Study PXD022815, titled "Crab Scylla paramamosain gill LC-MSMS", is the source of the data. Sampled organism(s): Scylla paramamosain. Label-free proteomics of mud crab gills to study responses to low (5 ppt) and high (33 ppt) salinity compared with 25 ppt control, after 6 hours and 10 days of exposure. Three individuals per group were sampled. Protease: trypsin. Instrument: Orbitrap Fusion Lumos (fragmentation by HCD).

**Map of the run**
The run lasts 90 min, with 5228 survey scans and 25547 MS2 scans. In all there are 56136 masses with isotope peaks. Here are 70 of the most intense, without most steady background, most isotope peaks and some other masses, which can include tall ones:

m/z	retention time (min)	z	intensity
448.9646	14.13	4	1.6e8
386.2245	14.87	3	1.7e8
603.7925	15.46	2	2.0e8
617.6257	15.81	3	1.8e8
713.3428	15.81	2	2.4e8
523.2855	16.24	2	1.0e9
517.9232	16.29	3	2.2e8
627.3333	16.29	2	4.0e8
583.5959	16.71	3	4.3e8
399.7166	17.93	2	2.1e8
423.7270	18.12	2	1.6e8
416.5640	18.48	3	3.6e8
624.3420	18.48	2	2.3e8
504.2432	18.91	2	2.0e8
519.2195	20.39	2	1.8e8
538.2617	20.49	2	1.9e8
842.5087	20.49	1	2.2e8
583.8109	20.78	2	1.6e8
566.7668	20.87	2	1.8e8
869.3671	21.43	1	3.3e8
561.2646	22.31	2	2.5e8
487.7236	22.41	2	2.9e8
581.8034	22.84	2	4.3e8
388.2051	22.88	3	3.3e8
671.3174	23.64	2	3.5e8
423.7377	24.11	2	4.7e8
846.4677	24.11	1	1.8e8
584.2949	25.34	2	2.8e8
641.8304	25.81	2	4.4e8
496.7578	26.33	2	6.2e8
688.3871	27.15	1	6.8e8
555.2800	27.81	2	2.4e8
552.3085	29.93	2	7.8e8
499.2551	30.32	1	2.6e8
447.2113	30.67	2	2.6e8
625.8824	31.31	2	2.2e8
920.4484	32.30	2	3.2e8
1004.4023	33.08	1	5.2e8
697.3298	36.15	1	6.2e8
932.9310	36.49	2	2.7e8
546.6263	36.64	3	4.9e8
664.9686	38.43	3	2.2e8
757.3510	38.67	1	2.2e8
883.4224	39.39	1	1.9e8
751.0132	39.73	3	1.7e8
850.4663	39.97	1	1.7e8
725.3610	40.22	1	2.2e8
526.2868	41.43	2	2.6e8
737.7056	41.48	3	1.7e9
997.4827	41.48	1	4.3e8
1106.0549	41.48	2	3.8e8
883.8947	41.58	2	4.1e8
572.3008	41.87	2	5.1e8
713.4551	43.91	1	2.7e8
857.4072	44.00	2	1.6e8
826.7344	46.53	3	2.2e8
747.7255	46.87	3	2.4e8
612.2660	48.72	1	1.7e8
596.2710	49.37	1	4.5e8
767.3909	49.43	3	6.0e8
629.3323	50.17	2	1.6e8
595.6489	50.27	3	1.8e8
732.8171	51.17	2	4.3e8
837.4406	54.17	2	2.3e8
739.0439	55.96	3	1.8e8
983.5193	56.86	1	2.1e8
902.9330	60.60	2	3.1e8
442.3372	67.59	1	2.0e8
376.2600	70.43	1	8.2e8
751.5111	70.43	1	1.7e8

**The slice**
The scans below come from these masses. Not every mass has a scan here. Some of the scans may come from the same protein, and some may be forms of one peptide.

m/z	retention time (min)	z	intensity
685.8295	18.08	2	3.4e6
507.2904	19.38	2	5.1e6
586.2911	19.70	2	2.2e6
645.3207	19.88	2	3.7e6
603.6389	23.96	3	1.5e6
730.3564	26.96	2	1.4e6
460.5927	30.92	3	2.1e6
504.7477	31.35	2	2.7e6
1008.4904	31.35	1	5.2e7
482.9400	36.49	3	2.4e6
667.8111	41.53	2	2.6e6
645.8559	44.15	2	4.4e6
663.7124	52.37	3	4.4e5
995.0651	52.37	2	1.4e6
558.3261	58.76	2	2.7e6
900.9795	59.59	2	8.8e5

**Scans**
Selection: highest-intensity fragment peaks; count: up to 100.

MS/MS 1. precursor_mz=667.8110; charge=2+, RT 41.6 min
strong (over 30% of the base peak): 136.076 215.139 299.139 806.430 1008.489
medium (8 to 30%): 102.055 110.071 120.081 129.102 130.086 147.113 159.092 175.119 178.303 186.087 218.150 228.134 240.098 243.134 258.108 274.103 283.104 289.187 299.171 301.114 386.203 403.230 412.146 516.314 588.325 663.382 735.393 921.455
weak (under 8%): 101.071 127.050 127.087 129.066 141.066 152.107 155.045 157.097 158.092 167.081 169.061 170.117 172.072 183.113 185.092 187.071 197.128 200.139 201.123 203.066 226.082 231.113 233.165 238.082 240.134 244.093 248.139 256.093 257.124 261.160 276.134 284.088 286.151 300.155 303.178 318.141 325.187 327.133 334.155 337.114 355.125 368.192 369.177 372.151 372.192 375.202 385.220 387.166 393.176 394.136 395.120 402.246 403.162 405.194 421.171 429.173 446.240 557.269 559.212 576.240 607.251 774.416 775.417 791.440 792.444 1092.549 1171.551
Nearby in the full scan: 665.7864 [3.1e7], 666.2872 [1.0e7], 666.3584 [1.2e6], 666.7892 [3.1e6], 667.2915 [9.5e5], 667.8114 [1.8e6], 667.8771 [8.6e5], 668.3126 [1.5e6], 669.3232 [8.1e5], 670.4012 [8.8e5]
Identified fragments: [(175.119, "y1 +R"), (303.178, "y3 +GA"), (402.246, "y4 +V"), (588.325, "y5 +W"), (735.393, "y6 +F"), (806.430, "y7 +A"), (921.455, "y8 +D"), (1008.489, "y9 +S"), (1171.551, "y10 +Y"), (327.133, "b2 +YY"), (158.092, "y1-NH3"), (286.151, "y3-NH3"), (385.220, "y4-NH3"), (299.139, "a2"), (228.134, "internal-VGA"), (256.093, "internal-SDA-H2O"), (274.103, "internal-SDA"), (405.194, "internal-AFW"), (421.171, "internal-SDAF"), (120.081, "imm(F)"), (136.076, "imm(Y)"), (159.092, "imm(W)")]
Ranking:
#1 YYSDAFWVGAR [high, 99%]
From: C-type lectin domain-containing protein (O3P69_015932, A0AAW0T8Y2)

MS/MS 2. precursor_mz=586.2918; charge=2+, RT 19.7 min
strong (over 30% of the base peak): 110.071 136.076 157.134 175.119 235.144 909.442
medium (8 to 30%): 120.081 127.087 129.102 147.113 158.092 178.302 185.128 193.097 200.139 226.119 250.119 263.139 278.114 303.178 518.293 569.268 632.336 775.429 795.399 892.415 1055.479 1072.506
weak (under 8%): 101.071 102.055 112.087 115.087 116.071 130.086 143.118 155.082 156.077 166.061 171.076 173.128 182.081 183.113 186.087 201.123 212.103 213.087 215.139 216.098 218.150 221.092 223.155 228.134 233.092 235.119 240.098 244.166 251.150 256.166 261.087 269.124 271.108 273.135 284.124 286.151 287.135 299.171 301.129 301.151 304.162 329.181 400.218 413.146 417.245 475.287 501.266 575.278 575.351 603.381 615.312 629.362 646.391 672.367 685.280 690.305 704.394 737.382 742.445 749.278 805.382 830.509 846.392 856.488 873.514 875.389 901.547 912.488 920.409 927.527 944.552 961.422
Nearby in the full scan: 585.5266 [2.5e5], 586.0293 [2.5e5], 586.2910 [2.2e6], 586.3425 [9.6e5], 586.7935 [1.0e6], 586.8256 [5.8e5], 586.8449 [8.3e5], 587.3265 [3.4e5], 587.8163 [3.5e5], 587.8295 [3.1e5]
Identified fragments: [(175.119, "y1 +R"), (304.162, "y2 +E"), (417.245, "y3 +L"), (518.293, "y4 +T"), (632.336, "y5 +N"), (795.399, "y6 +Y"), (909.442, "y7 +N"), (1072.506, "y8 +Y"), (263.139, "b2 +VY"), (158.092, "y1-NH3"), (286.151, "y2-H2O"), (287.135, "y2-NH3"), (400.218, "y3-NH3"), (501.266, "y4-NH3"), (615.312, "y5-NH3"), (892.415, "y7-NH3"), (1055.479, "y8-NH3"), (235.144, "a2"), (215.139, "internal-TL"), (216.098, "internal-NT"), (250.119, "internal-YN-CO"), (278.114, "internal-YN"), (329.181, "internal-NTL"), (102.055, "imm(E)"), (112.087, "imm(R-NH3)"), (136.076, "imm(Y)")]
Ranking:
#1 VYNYNTLER [high, 99%]
From: Coatomer subunit beta' (O3P69_006311, A0AAW0U2U8)

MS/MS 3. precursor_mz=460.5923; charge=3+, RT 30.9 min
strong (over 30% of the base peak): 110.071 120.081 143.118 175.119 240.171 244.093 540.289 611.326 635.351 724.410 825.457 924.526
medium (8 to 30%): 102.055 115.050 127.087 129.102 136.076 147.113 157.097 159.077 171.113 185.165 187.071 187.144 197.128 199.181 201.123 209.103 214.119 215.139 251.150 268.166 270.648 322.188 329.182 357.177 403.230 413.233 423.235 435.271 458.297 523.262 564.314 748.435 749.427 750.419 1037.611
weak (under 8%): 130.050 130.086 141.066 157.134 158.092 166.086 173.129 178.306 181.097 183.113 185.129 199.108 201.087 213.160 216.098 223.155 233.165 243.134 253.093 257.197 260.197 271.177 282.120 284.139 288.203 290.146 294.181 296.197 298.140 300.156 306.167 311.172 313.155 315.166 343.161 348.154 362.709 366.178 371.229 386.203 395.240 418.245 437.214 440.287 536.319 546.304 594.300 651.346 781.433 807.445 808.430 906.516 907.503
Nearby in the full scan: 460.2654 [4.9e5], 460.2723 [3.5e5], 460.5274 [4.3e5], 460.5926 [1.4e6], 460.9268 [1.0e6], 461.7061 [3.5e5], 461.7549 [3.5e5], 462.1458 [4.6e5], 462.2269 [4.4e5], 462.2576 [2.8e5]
Identified fragments: [(175.119, "y1 +R"), (290.146, "y2 +D"), (403.230, "y3 +L"), (540.289, "y4 +H"), (270.648, "y4++"), (611.326, "y5 +A"), (306.167, "y5++"), (724.410, "y6 +I"), (362.709, "y6++"), (825.457, "y7 +T"), (413.233, "y7++"), (924.526, "y8 +V"), (1037.611, "y9 +I"), (157.097, "b2 +VG"), (214.119, "b3 +G"), (343.161, "b4 +E"), (158.092, "y1-NH3"), (386.203, "y3-NH3"), (523.262, "y4-NH3"), (594.300, "y5-NH3"), (807.445, "y7-H2O"), (808.430, "y7-NH3"), (906.516, "y8-H2O"), (907.503, "y8-NH3"), (129.102, "a2"), (315.166, "a4"), (244.093, "internal-GGE"), (300.156, "internal-GEI"), (322.188, "internal-IAH"), (357.177, "internal-GGEI"), (366.178, "internal-HLD"), (423.235, "internal-TIAH"), (435.271, "internal-IAHL"), (437.214, "internal-AHLD"), (102.055, "imm(E)"), (110.071, "imm(H)")]
Ranking:
#1 VGGEIVTIAHLDR [high, 99%]
From: Coatomer subunit beta' (O3P69_006311, A0AAW0U2U8)

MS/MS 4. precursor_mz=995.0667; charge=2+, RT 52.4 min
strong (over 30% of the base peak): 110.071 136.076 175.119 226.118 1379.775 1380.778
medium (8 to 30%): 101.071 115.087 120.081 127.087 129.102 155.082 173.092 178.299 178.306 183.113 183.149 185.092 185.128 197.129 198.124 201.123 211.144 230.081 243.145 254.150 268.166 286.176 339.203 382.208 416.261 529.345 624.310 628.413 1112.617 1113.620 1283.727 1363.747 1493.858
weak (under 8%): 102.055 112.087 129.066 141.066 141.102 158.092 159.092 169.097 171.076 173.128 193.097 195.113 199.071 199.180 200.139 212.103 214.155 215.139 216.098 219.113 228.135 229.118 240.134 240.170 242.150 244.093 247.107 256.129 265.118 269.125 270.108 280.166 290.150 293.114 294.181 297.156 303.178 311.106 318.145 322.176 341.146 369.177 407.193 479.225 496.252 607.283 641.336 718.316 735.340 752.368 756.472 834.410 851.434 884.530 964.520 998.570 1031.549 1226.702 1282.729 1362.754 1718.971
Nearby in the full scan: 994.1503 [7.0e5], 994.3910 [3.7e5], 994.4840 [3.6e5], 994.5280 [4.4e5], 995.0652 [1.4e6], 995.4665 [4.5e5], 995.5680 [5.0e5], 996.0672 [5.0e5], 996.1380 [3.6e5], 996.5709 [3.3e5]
Identified fragments: [(175.119, "y1 +R"), (303.178, "y2 +Q"), (416.261, "y3 +L"), (529.345, "y4 +I"), (628.413, "y5 +V"), (756.472, "y6 +Q"), (884.530, "y7 +Q"), (998.570, "y8 +N"), (1112.617, "y9 +N"), (1282.729, "y11 +GL"), (1379.775, "y12 +P"), (158.092, "y1-NH3"), (1362.754, "y12-NH3"), (141.066, "b2-H2O"), (254.150, "b3-H2O"), (101.071, "imm(Q)"), (112.087, "imm(R-NH3)"), (1113.620, "y9 isotope"), (1363.747, "y12-NH3 isotope")]
Ranking:
#1 ASLPQLPGLNNQQVILQR [high, 99%]
From: G-protein-signaling modulator 2 (O3P69_018260, A0AAW0TLV3)

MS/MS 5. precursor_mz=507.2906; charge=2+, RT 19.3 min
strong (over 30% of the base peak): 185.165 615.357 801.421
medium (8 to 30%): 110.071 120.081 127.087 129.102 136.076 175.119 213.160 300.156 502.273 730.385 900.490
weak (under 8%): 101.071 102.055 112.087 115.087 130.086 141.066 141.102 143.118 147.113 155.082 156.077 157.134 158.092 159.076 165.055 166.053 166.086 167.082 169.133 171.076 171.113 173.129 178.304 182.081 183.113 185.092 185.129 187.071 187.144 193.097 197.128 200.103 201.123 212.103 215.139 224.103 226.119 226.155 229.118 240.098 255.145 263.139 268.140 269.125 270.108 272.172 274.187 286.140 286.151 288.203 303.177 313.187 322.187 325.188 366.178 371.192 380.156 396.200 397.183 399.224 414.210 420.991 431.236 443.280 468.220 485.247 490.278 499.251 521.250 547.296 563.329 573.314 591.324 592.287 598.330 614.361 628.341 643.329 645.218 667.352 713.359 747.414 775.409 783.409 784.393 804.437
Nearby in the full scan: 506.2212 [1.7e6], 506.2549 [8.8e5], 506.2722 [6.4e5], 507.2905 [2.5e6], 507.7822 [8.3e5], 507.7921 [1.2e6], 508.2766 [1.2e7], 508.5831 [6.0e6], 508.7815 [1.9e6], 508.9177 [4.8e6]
Identified fragments: [(175.119, "y1 +R"), (303.177, "y2 +Q"), (431.236, "y3 +Q"), (502.273, "y4 +A"), (615.357, "y5 +L"), (730.385, "y6 +D"), (801.421, "y7 +A"), (900.490, "y8 +V"), (213.160, "b2 +LV"), (399.224, "b4 +AD"), (158.092, "y1-NH3"), (286.151, "y2-NH3"), (414.210, "y3-NH3"), (485.247, "y4-NH3"), (598.330, "y5-NH3"), (713.359, "y6-NH3"), (783.409, "y7-H2O"), (784.393, "y7-NH3"), (185.165, "a2"), (143.118, "internal-VA-CO"), (157.134, "internal-LA-CO"), (159.076, "internal-AD-CO"), (171.113, "internal-VA"), (185.129, "internal-LA"), (187.071, "internal-AD"), (200.103, "internal-AQ"), (201.123, "internal-DL-CO"), (229.118, "internal-DL"), (286.140, "internal-VAD"), (300.156, "internal-ADL"), (313.187, "internal-LAQ"), (371.192, "internal-ADLA"), (101.071, "imm(Q)"), (112.087, "imm(R-NH3)")]
Ranking:
#1 LVADLAQQR [high, 99%]
From: Coatomer subunit beta' (O3P69_006311, A0AAW0U2U8)

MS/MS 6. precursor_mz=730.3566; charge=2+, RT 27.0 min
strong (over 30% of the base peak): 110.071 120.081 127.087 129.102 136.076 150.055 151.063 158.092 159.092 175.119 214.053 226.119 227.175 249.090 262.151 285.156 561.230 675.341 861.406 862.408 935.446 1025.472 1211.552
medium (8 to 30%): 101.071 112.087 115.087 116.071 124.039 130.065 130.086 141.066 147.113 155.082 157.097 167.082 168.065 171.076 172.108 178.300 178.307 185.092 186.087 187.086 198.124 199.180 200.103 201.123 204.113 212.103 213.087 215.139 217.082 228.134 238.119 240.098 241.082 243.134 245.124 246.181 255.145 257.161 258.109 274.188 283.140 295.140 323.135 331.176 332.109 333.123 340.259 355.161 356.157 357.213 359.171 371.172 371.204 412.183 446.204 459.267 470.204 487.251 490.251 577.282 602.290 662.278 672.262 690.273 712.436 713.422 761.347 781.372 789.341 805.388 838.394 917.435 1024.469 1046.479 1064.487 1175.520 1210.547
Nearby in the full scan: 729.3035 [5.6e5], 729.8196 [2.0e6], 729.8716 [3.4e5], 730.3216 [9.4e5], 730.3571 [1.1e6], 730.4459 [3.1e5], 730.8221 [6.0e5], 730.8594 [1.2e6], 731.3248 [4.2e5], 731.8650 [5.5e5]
Identified fragments: [(147.113, "y1 +K"), (246.181, "y2 +V"), (490.251, "y4 +DE"), (577.282, "y5 +S"), (781.372, "y7 +GF"), (838.394, "y8 +G"), (935.446, "y9 +P"), (1064.487, "y10 +E"), (129.102, "y1-H2O"), (130.086, "y1-NH3"), (357.213, "y3-H2O"), (917.435, "y9-H2O"), (1046.479, "y10-H2O"), (1175.520, "y11-NH3"), (101.071, "imm(Q)"), (120.081, "imm(F)")]
Ranking:
#1 IGPQEPGGFSDEVK [fairly high, 90%]
From: G-protein-signaling modulator 2 (O3P69_018260, A0AAW0TLV3)

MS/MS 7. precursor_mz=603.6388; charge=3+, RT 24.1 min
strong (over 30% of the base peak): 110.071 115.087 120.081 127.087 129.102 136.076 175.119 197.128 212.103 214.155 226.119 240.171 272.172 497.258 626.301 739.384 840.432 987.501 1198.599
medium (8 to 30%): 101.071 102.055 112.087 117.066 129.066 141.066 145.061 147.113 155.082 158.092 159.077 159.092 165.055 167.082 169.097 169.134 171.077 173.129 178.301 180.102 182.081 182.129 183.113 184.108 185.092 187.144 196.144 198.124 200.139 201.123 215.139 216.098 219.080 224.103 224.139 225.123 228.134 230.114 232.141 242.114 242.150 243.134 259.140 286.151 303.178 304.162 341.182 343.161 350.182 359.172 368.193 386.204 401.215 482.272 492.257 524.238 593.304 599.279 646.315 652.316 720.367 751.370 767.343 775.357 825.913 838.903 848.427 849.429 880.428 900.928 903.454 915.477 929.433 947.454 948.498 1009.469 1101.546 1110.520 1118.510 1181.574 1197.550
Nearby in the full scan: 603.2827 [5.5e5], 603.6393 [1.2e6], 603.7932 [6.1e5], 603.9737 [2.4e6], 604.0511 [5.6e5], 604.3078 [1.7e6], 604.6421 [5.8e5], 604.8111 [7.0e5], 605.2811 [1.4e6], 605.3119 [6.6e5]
Identified fragments: [(175.119, "y1 +R"), (303.178, "y2 +Q"), (497.258, "y4 +GH"), (626.301, "y5 +E"), (739.384, "y6 +L"), (840.432, "y7 +T"), (987.501, "y8 +F"), (1101.546, "y9 +N"), (1198.599, "y10 +P"), (242.150, "b2 +QL"), (386.204, "b4 +GS"), (158.092, "y1-NH3"), (286.151, "y2-NH3"), (1181.574, "y10-NH3"), (224.139, "b2-H2O"), (225.123, "b2-NH3"), (368.193, "b4-H2O"), (593.304, "b6-H2O"), (101.071, "a1"), (214.155, "a2"), (224.103, "internal-GSP-H2O"), (242.114, "internal-GSP"), (359.172, "internal-PNF"), (102.055, "imm(E)"), (110.071, "imm(H)"), (112.087, "imm(R-NH3)"), (120.081, "imm(F)")]
Ranking:
#1 QLGSPQPNFTLEGHQR [high, 99%]
From: Coatomer subunit beta' (O3P69_006311, A0AAW0U2U8)

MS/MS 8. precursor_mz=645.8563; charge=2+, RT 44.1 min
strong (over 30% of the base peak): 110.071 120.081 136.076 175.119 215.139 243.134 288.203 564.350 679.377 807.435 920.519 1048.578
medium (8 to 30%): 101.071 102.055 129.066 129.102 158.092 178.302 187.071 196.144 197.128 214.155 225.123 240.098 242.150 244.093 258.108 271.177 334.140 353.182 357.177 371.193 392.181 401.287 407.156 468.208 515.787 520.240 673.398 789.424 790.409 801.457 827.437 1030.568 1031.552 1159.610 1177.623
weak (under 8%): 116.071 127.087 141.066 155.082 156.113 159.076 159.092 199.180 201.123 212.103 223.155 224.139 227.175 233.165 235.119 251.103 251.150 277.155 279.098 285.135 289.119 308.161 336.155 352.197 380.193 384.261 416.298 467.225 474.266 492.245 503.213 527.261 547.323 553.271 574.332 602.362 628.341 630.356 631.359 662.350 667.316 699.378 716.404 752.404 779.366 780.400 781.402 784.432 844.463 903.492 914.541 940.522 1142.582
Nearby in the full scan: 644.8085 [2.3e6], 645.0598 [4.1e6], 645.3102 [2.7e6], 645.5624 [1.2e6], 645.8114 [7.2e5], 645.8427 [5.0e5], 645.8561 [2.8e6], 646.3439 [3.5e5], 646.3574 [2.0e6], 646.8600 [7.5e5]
Identified fragments: [(175.119, "y1 +R"), (288.203, "y2 +I"), (401.287, "y3 +L"), (564.350, "y4 +Y"), (679.377, "y5 +D"), (807.435, "y6 +Q"), (920.519, "y7 +L"), (1048.578, "y8 +Q"), (1177.623, "y9 +E"), (243.134, "b2 +LE"), (371.193, "b3 +Q"), (158.092, "y1-NH3"), (271.177, "y2-NH3"), (384.261, "y3-NH3"), (547.323, "y4-NH3"), (662.350, "y5-NH3"), (789.424, "y6-H2O"), (790.409, "y6-NH3"), (903.492, "y7-NH3"), (1030.568, "y8-H2O"), (1031.552, "y8-NH3"), (515.787, "y8-H2O++"), (1159.610, "y9-H2O"), (225.123, "b2-H2O"), (353.182, "b3-H2O"), (215.139, "a2"), (199.180, "internal-LI-CO"), (214.155, "internal-QL-CO"), (227.175, "internal-LI"), (240.098, "internal-EQ-H2O"), (242.150, "internal-QL"), (244.093, "internal-QD"), (251.103, "internal-DY-CO"), (258.108, "internal-EQ"), (277.155, "internal-YL"), (279.098, "internal-DY"), (357.177, "internal-LQD"), (392.181, "internal-DYL"), (407.156, "internal-QDY"), (520.240, "internal-LQDY"), (101.071, "imm(Q)"), (102.055, "imm(E)"), (136.076, "imm(Y)")]
Ranking:
#1 LEQLQDYLIR [high, 99%]
From: C-type lectin domain-containing protein (O3P69_015932, A0AAW0T8Y2)

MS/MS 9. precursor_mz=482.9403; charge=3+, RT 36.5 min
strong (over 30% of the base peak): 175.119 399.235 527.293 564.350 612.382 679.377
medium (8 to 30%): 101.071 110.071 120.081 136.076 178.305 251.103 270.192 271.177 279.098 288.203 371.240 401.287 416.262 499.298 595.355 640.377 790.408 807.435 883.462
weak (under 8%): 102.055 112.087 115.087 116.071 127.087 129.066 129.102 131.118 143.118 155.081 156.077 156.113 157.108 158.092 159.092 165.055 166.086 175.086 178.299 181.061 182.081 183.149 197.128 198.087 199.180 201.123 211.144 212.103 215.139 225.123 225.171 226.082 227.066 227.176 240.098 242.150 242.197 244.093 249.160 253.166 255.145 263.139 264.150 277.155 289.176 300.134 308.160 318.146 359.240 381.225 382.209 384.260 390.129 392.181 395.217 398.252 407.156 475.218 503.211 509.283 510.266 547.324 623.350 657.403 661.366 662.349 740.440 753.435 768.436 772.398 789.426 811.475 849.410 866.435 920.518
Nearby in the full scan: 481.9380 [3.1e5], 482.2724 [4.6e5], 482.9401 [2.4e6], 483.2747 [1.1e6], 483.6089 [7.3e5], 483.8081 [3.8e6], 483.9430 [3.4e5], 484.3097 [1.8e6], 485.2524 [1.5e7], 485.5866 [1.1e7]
Compared with scan 8, the neutral mass is about 156.10 Da heavier. Recurring here: that scan's y1, y2, y3, y4, y5, y6 and y7. Shifted by that mass: scan 8's b2 to 399.235 (b3 here), b3 to 527.293 (b4 here).
Identified fragments: [(175.119, "y1 +R"), (288.203, "y2 +I"), (401.287, "y3 +L"), (564.350, "y4 +Y"), (679.377, "y5 +D"), (807.435, "y6 +Q"), (920.518, "y7 +L"), (270.192, "b2 +RL"), (399.235, "b3 +E"), (527.293, "b4 +Q"), (264.150, "b4++"), (640.377, "b5 +L"), (768.436, "b6 +Q"), (883.462, "b7 +D"), (157.108, "y1-H2O"), (158.092, "y1-NH3"), (271.177, "y2-NH3"), (384.260, "y3-NH3"), (547.324, "y4-NH3"), (661.366, "y5-H2O"), (662.349, "y5-NH3"), (789.426, "y6-H2O"), (790.408, "y6-NH3"), (395.217, "y6-H2O++"), (253.166, "b2-NH3"), (127.087, "b2-NH3++"), (381.225, "b3-H2O"), (382.209, "b3-NH3"), (509.283, "b4-H2O"), (510.266, "b4-NH3"), (255.145, "b4-H2O++"), (623.350, "b5-NH3"), (866.435, "b7-NH3"), (242.197, "a2"), (371.240, "a3"), (499.298, "a4"), (612.382, "a5"), (740.440, "a6"), (199.180, "internal-LI-CO"), (227.176, "internal-LI"), (242.150, "internal-QL"), (244.093, "internal-QD"), (249.160, "internal-YL-CO"), (251.103, "internal-DY-CO"), (277.155, "internal-YL"), (279.098, "internal-DY"), (392.181, "internal-DYL"), (407.156, "internal-QDY"), (101.071, "imm(Q)"), (102.055, "imm(E)"), (112.087, "imm(R-NH3)"), (136.076, "imm(Y)")]
Ranking:
#1 RLEQLQDYLIR [high, 99%]
From: C-type lectin domain-containing protein (O3P69_015932, A0AAW0T8Y2)

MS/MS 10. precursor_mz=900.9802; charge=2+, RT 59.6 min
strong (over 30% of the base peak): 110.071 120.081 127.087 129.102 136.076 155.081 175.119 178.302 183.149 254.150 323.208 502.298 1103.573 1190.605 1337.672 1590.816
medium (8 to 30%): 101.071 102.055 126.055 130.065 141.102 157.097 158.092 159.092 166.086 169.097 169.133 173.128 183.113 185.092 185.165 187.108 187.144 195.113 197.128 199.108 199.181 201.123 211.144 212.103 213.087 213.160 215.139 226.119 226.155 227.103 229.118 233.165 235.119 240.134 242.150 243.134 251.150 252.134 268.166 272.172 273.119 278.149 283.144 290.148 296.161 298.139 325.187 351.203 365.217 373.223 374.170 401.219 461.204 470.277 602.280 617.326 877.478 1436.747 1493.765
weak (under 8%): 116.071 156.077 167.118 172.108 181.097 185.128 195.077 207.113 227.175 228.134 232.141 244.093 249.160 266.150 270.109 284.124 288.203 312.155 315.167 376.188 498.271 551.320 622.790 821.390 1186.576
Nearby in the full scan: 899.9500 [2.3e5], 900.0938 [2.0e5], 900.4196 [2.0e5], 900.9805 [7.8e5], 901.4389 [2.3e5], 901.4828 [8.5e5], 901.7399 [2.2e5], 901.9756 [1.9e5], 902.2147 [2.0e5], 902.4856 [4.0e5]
Identified fragments: [(175.119, "y1 +R"), (290.148, "y2 +D"), (502.298, "y4 +LV"), (617.326, "y5 +D"), (877.478, "y7 +FI"), (1103.573, "y9 +PE"), (1190.605, "y10 +S"), (1337.672, "y11 +F"), (1436.747, "y12 +V"), (1493.765, "y13 +G"), (1590.816, "y14 +P"), (211.144, "b2 +LP"), (365.217, "b4 +PG"), (158.092, "y1-NH3"), (273.119, "y2-NH3"), (183.149, "a2"), (252.134, "internal-PPG"), (254.150, "internal-PGV"), (351.203, "internal-PPGV"), (374.170, "internal-PEF"), (376.188, "internal-FID"), (401.219, "internal-PGVF"), (461.204, "internal-FSPE"), (498.271, "internal-PPGVF"), (602.280, "internal-PEFID"), (102.055, "imm(E)"), (120.081, "imm(F)")]
Ranking:
#1 LPPGVFSPEFIDLVDR [high, 99%]
From: mitogen-activated protein kinase kinase (O3P69_013807, A0AAW0SPW4)

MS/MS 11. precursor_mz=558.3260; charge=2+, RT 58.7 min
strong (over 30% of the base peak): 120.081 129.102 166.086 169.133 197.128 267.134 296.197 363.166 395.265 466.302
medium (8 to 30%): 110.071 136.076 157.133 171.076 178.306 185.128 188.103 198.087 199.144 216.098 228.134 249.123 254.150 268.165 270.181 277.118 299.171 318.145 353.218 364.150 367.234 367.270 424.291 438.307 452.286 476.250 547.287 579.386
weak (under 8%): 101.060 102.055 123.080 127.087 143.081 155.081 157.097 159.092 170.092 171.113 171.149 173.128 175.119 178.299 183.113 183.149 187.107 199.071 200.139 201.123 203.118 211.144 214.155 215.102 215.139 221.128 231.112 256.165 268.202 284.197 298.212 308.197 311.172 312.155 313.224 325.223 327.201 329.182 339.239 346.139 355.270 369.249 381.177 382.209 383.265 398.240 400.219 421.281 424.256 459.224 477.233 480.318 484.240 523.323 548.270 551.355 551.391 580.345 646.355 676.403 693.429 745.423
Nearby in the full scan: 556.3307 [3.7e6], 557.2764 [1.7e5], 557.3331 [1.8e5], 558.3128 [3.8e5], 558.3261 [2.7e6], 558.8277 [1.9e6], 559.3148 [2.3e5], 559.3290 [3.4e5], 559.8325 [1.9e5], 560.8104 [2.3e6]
Identified fragments: no assignments
Ranking: no reliable match

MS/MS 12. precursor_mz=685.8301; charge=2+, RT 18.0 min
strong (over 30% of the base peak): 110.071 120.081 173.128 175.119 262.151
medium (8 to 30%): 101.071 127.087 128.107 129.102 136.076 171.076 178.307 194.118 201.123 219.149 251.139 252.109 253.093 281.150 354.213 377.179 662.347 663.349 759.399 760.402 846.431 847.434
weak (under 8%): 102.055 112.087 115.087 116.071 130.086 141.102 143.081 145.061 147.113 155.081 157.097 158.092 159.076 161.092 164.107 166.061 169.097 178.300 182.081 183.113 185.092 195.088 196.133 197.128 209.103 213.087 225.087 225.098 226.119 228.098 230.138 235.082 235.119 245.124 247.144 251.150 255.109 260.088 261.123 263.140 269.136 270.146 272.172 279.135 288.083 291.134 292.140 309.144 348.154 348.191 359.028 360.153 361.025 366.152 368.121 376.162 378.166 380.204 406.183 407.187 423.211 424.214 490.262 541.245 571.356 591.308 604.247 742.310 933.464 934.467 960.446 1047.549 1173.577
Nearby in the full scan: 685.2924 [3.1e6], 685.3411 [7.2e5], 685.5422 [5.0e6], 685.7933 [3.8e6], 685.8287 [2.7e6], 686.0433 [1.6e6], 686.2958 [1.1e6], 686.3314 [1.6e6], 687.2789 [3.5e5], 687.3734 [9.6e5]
Identified fragments: no assignments
Ranking: no reliable match

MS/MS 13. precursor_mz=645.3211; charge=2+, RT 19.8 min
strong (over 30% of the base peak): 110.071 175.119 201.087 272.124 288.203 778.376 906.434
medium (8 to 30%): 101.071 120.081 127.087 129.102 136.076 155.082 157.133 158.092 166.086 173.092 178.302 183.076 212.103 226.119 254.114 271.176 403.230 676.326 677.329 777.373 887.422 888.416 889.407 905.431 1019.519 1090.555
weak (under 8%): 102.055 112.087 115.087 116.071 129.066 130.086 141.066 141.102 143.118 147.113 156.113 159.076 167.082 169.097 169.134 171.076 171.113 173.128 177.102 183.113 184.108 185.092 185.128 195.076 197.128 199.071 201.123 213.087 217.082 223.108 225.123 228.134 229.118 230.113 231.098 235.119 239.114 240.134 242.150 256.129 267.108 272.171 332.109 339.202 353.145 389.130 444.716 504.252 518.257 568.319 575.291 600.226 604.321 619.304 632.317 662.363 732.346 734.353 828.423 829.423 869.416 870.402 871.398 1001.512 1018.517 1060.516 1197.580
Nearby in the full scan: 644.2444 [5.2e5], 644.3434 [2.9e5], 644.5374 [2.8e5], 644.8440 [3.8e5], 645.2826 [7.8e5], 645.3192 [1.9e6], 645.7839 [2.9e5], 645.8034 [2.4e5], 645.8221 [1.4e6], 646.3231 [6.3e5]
Identified fragments: [(175.119, "y1 +R"), (288.203, "y2 +L"), (403.230, "y3 +D"), (518.257, "y4 +D"), (619.304, "y5 +T"), (676.326, "y6 +G"), (777.373, "y7 +T"), (905.431, "y8 +Q"), (1018.517, "y9 +I"), (201.087, "b2 +EA"), (272.124, "b3 +A"), (158.092, "y1-NH3"), (271.176, "y2-NH3"), (183.076, "b2-H2O"), (254.114, "b3-H2O"), (102.055, "a1"), (173.092, "a2"), (141.066, "internal-TG-H2O"), (157.133, "internal-AI-CO"), (159.076, "internal-TG"), (185.128, "internal-AI"), (199.071, "internal-TD-H2O"), (201.123, "internal-DL-CO"), (212.103, "internal-QT-H2O"), (217.082, "internal-TD"), (229.118, "internal-DL"), (230.113, "internal-QT"), (242.150, "internal-IQ"), (332.109, "internal-TDD"), (389.130, "internal-GTDD"), (101.071, "imm(Q)"), (112.087, "imm(R-NH3)")]
Ranking:
#1 EAAIQTGTDDLR [high, 99%]
From: G-protein-signaling modulator 2 (O3P69_018260, A0AAW0TLV3)

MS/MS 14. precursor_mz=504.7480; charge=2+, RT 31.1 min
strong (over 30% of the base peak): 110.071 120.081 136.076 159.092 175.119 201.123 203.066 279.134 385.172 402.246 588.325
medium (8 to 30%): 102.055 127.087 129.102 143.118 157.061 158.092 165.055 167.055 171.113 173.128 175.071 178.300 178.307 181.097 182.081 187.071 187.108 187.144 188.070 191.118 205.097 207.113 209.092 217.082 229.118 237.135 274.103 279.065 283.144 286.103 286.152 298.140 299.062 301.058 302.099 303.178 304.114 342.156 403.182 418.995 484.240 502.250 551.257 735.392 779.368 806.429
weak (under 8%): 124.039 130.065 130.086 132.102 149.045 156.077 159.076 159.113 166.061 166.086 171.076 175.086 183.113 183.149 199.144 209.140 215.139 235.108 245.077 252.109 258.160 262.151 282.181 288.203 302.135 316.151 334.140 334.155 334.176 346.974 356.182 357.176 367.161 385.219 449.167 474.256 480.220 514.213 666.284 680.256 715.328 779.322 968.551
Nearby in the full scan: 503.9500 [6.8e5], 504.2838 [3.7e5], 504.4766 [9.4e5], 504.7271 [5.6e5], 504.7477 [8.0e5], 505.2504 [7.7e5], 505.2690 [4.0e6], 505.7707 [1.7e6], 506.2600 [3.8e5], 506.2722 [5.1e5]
Against scan 1, this peptide measures about 326.13 Da lighter. Shared peaks include that scan's y1, y3, y4, y5, y6 and y7.
Identified fragments: [(175.119, "y1 +R"), (303.178, "y3 +GA"), (402.246, "y4 +V"), (588.325, "y5 +W"), (735.392, "y6 +F"), (806.429, "y7 +A"), (203.066, "b2 +SD"), (274.103, "b3 +A"), (158.092, "y1-NH3"), (286.152, "y3-NH3"), (385.219, "y4-NH3"), (175.071, "a2"), (334.140, "internal-DAF"), (120.081, "imm(F)"), (159.092, "imm(W)")]
Ranking:
#1 SDAFWVGAR [high, 99%]
From: C-type lectin domain-containing protein (O3P69_015932, A0AAW0T8Y2)

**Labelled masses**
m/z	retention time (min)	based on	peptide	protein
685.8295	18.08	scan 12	unknown	-
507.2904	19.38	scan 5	LVADLAQQR	Coatomer subunit beta' (A0AAW0U2U8)
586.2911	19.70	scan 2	VYNYNTLER	Coatomer subunit beta' (A0AAW0U2U8)
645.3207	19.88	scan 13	EAAIQTGTDDLR	G-protein-signaling modulator 2 (A0AAW0TLV3)
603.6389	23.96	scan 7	QLGSPQPNFTLEGHQR	Coatomer subunit beta' (A0AAW0U2U8)
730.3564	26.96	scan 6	IGPQEPGGFSDEVK	G-protein-signaling modulator 2 (A0AAW0TLV3)
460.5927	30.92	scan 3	VGGEIVTIAHLDR	Coatomer subunit beta' (A0AAW0U2U8)
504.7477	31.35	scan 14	SDAFWVGAR	C-type lectin domain-containing protein (A0AAW0T8Y2)
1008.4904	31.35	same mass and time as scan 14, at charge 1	SDAFWVGAR	C-type lectin domain-containing protein (A0AAW0T8Y2)
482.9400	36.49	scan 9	RLEQLQDYLIR	C-type lectin domain-containing protein (A0AAW0T8Y2)
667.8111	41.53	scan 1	YYSDAFWVGAR	C-type lectin domain-containing protein (A0AAW0T8Y2)
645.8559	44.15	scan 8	LEQLQDYLIR	C-type lectin domain-containing protein (A0AAW0T8Y2)
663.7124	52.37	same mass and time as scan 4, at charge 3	ASLPQLPGLNNQQVILQR	G-protein-signaling modulator 2 (A0AAW0TLV3)
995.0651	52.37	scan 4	ASLPQLPGLNNQQVILQR	G-protein-signaling modulator 2 (A0AAW0TLV3)
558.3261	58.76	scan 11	unknown	-
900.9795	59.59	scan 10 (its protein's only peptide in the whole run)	LPPGVFSPEFIDLVDR	mitogen-activated protein kinase kinase (A0AAW0SPW4) (rests on one peptide)

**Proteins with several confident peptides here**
- Scans 1, 8, 9 and 14: 4 peptides of C-type lectin domain-containing protein (O3P69_015932, A0AAW0T8Y2). These scans cover residues 279-300 of its 363 residues.
- Scans 2, 3, 5 and 7: 4 peptides of Coatomer subunit beta' (O3P69_006311, A0AAW0U2U8). These scans cover residues 83-91, 171-186, 548-560 and 673-681 of its 828 residues.
- Scans 4, 6 and 13: 3 peptides of G-protein-signaling modulator 2 (O3P69_018260, A0AAW0TLV3). These scans cover residues 30-41, 144-157 and 547-564 of its 683 residues.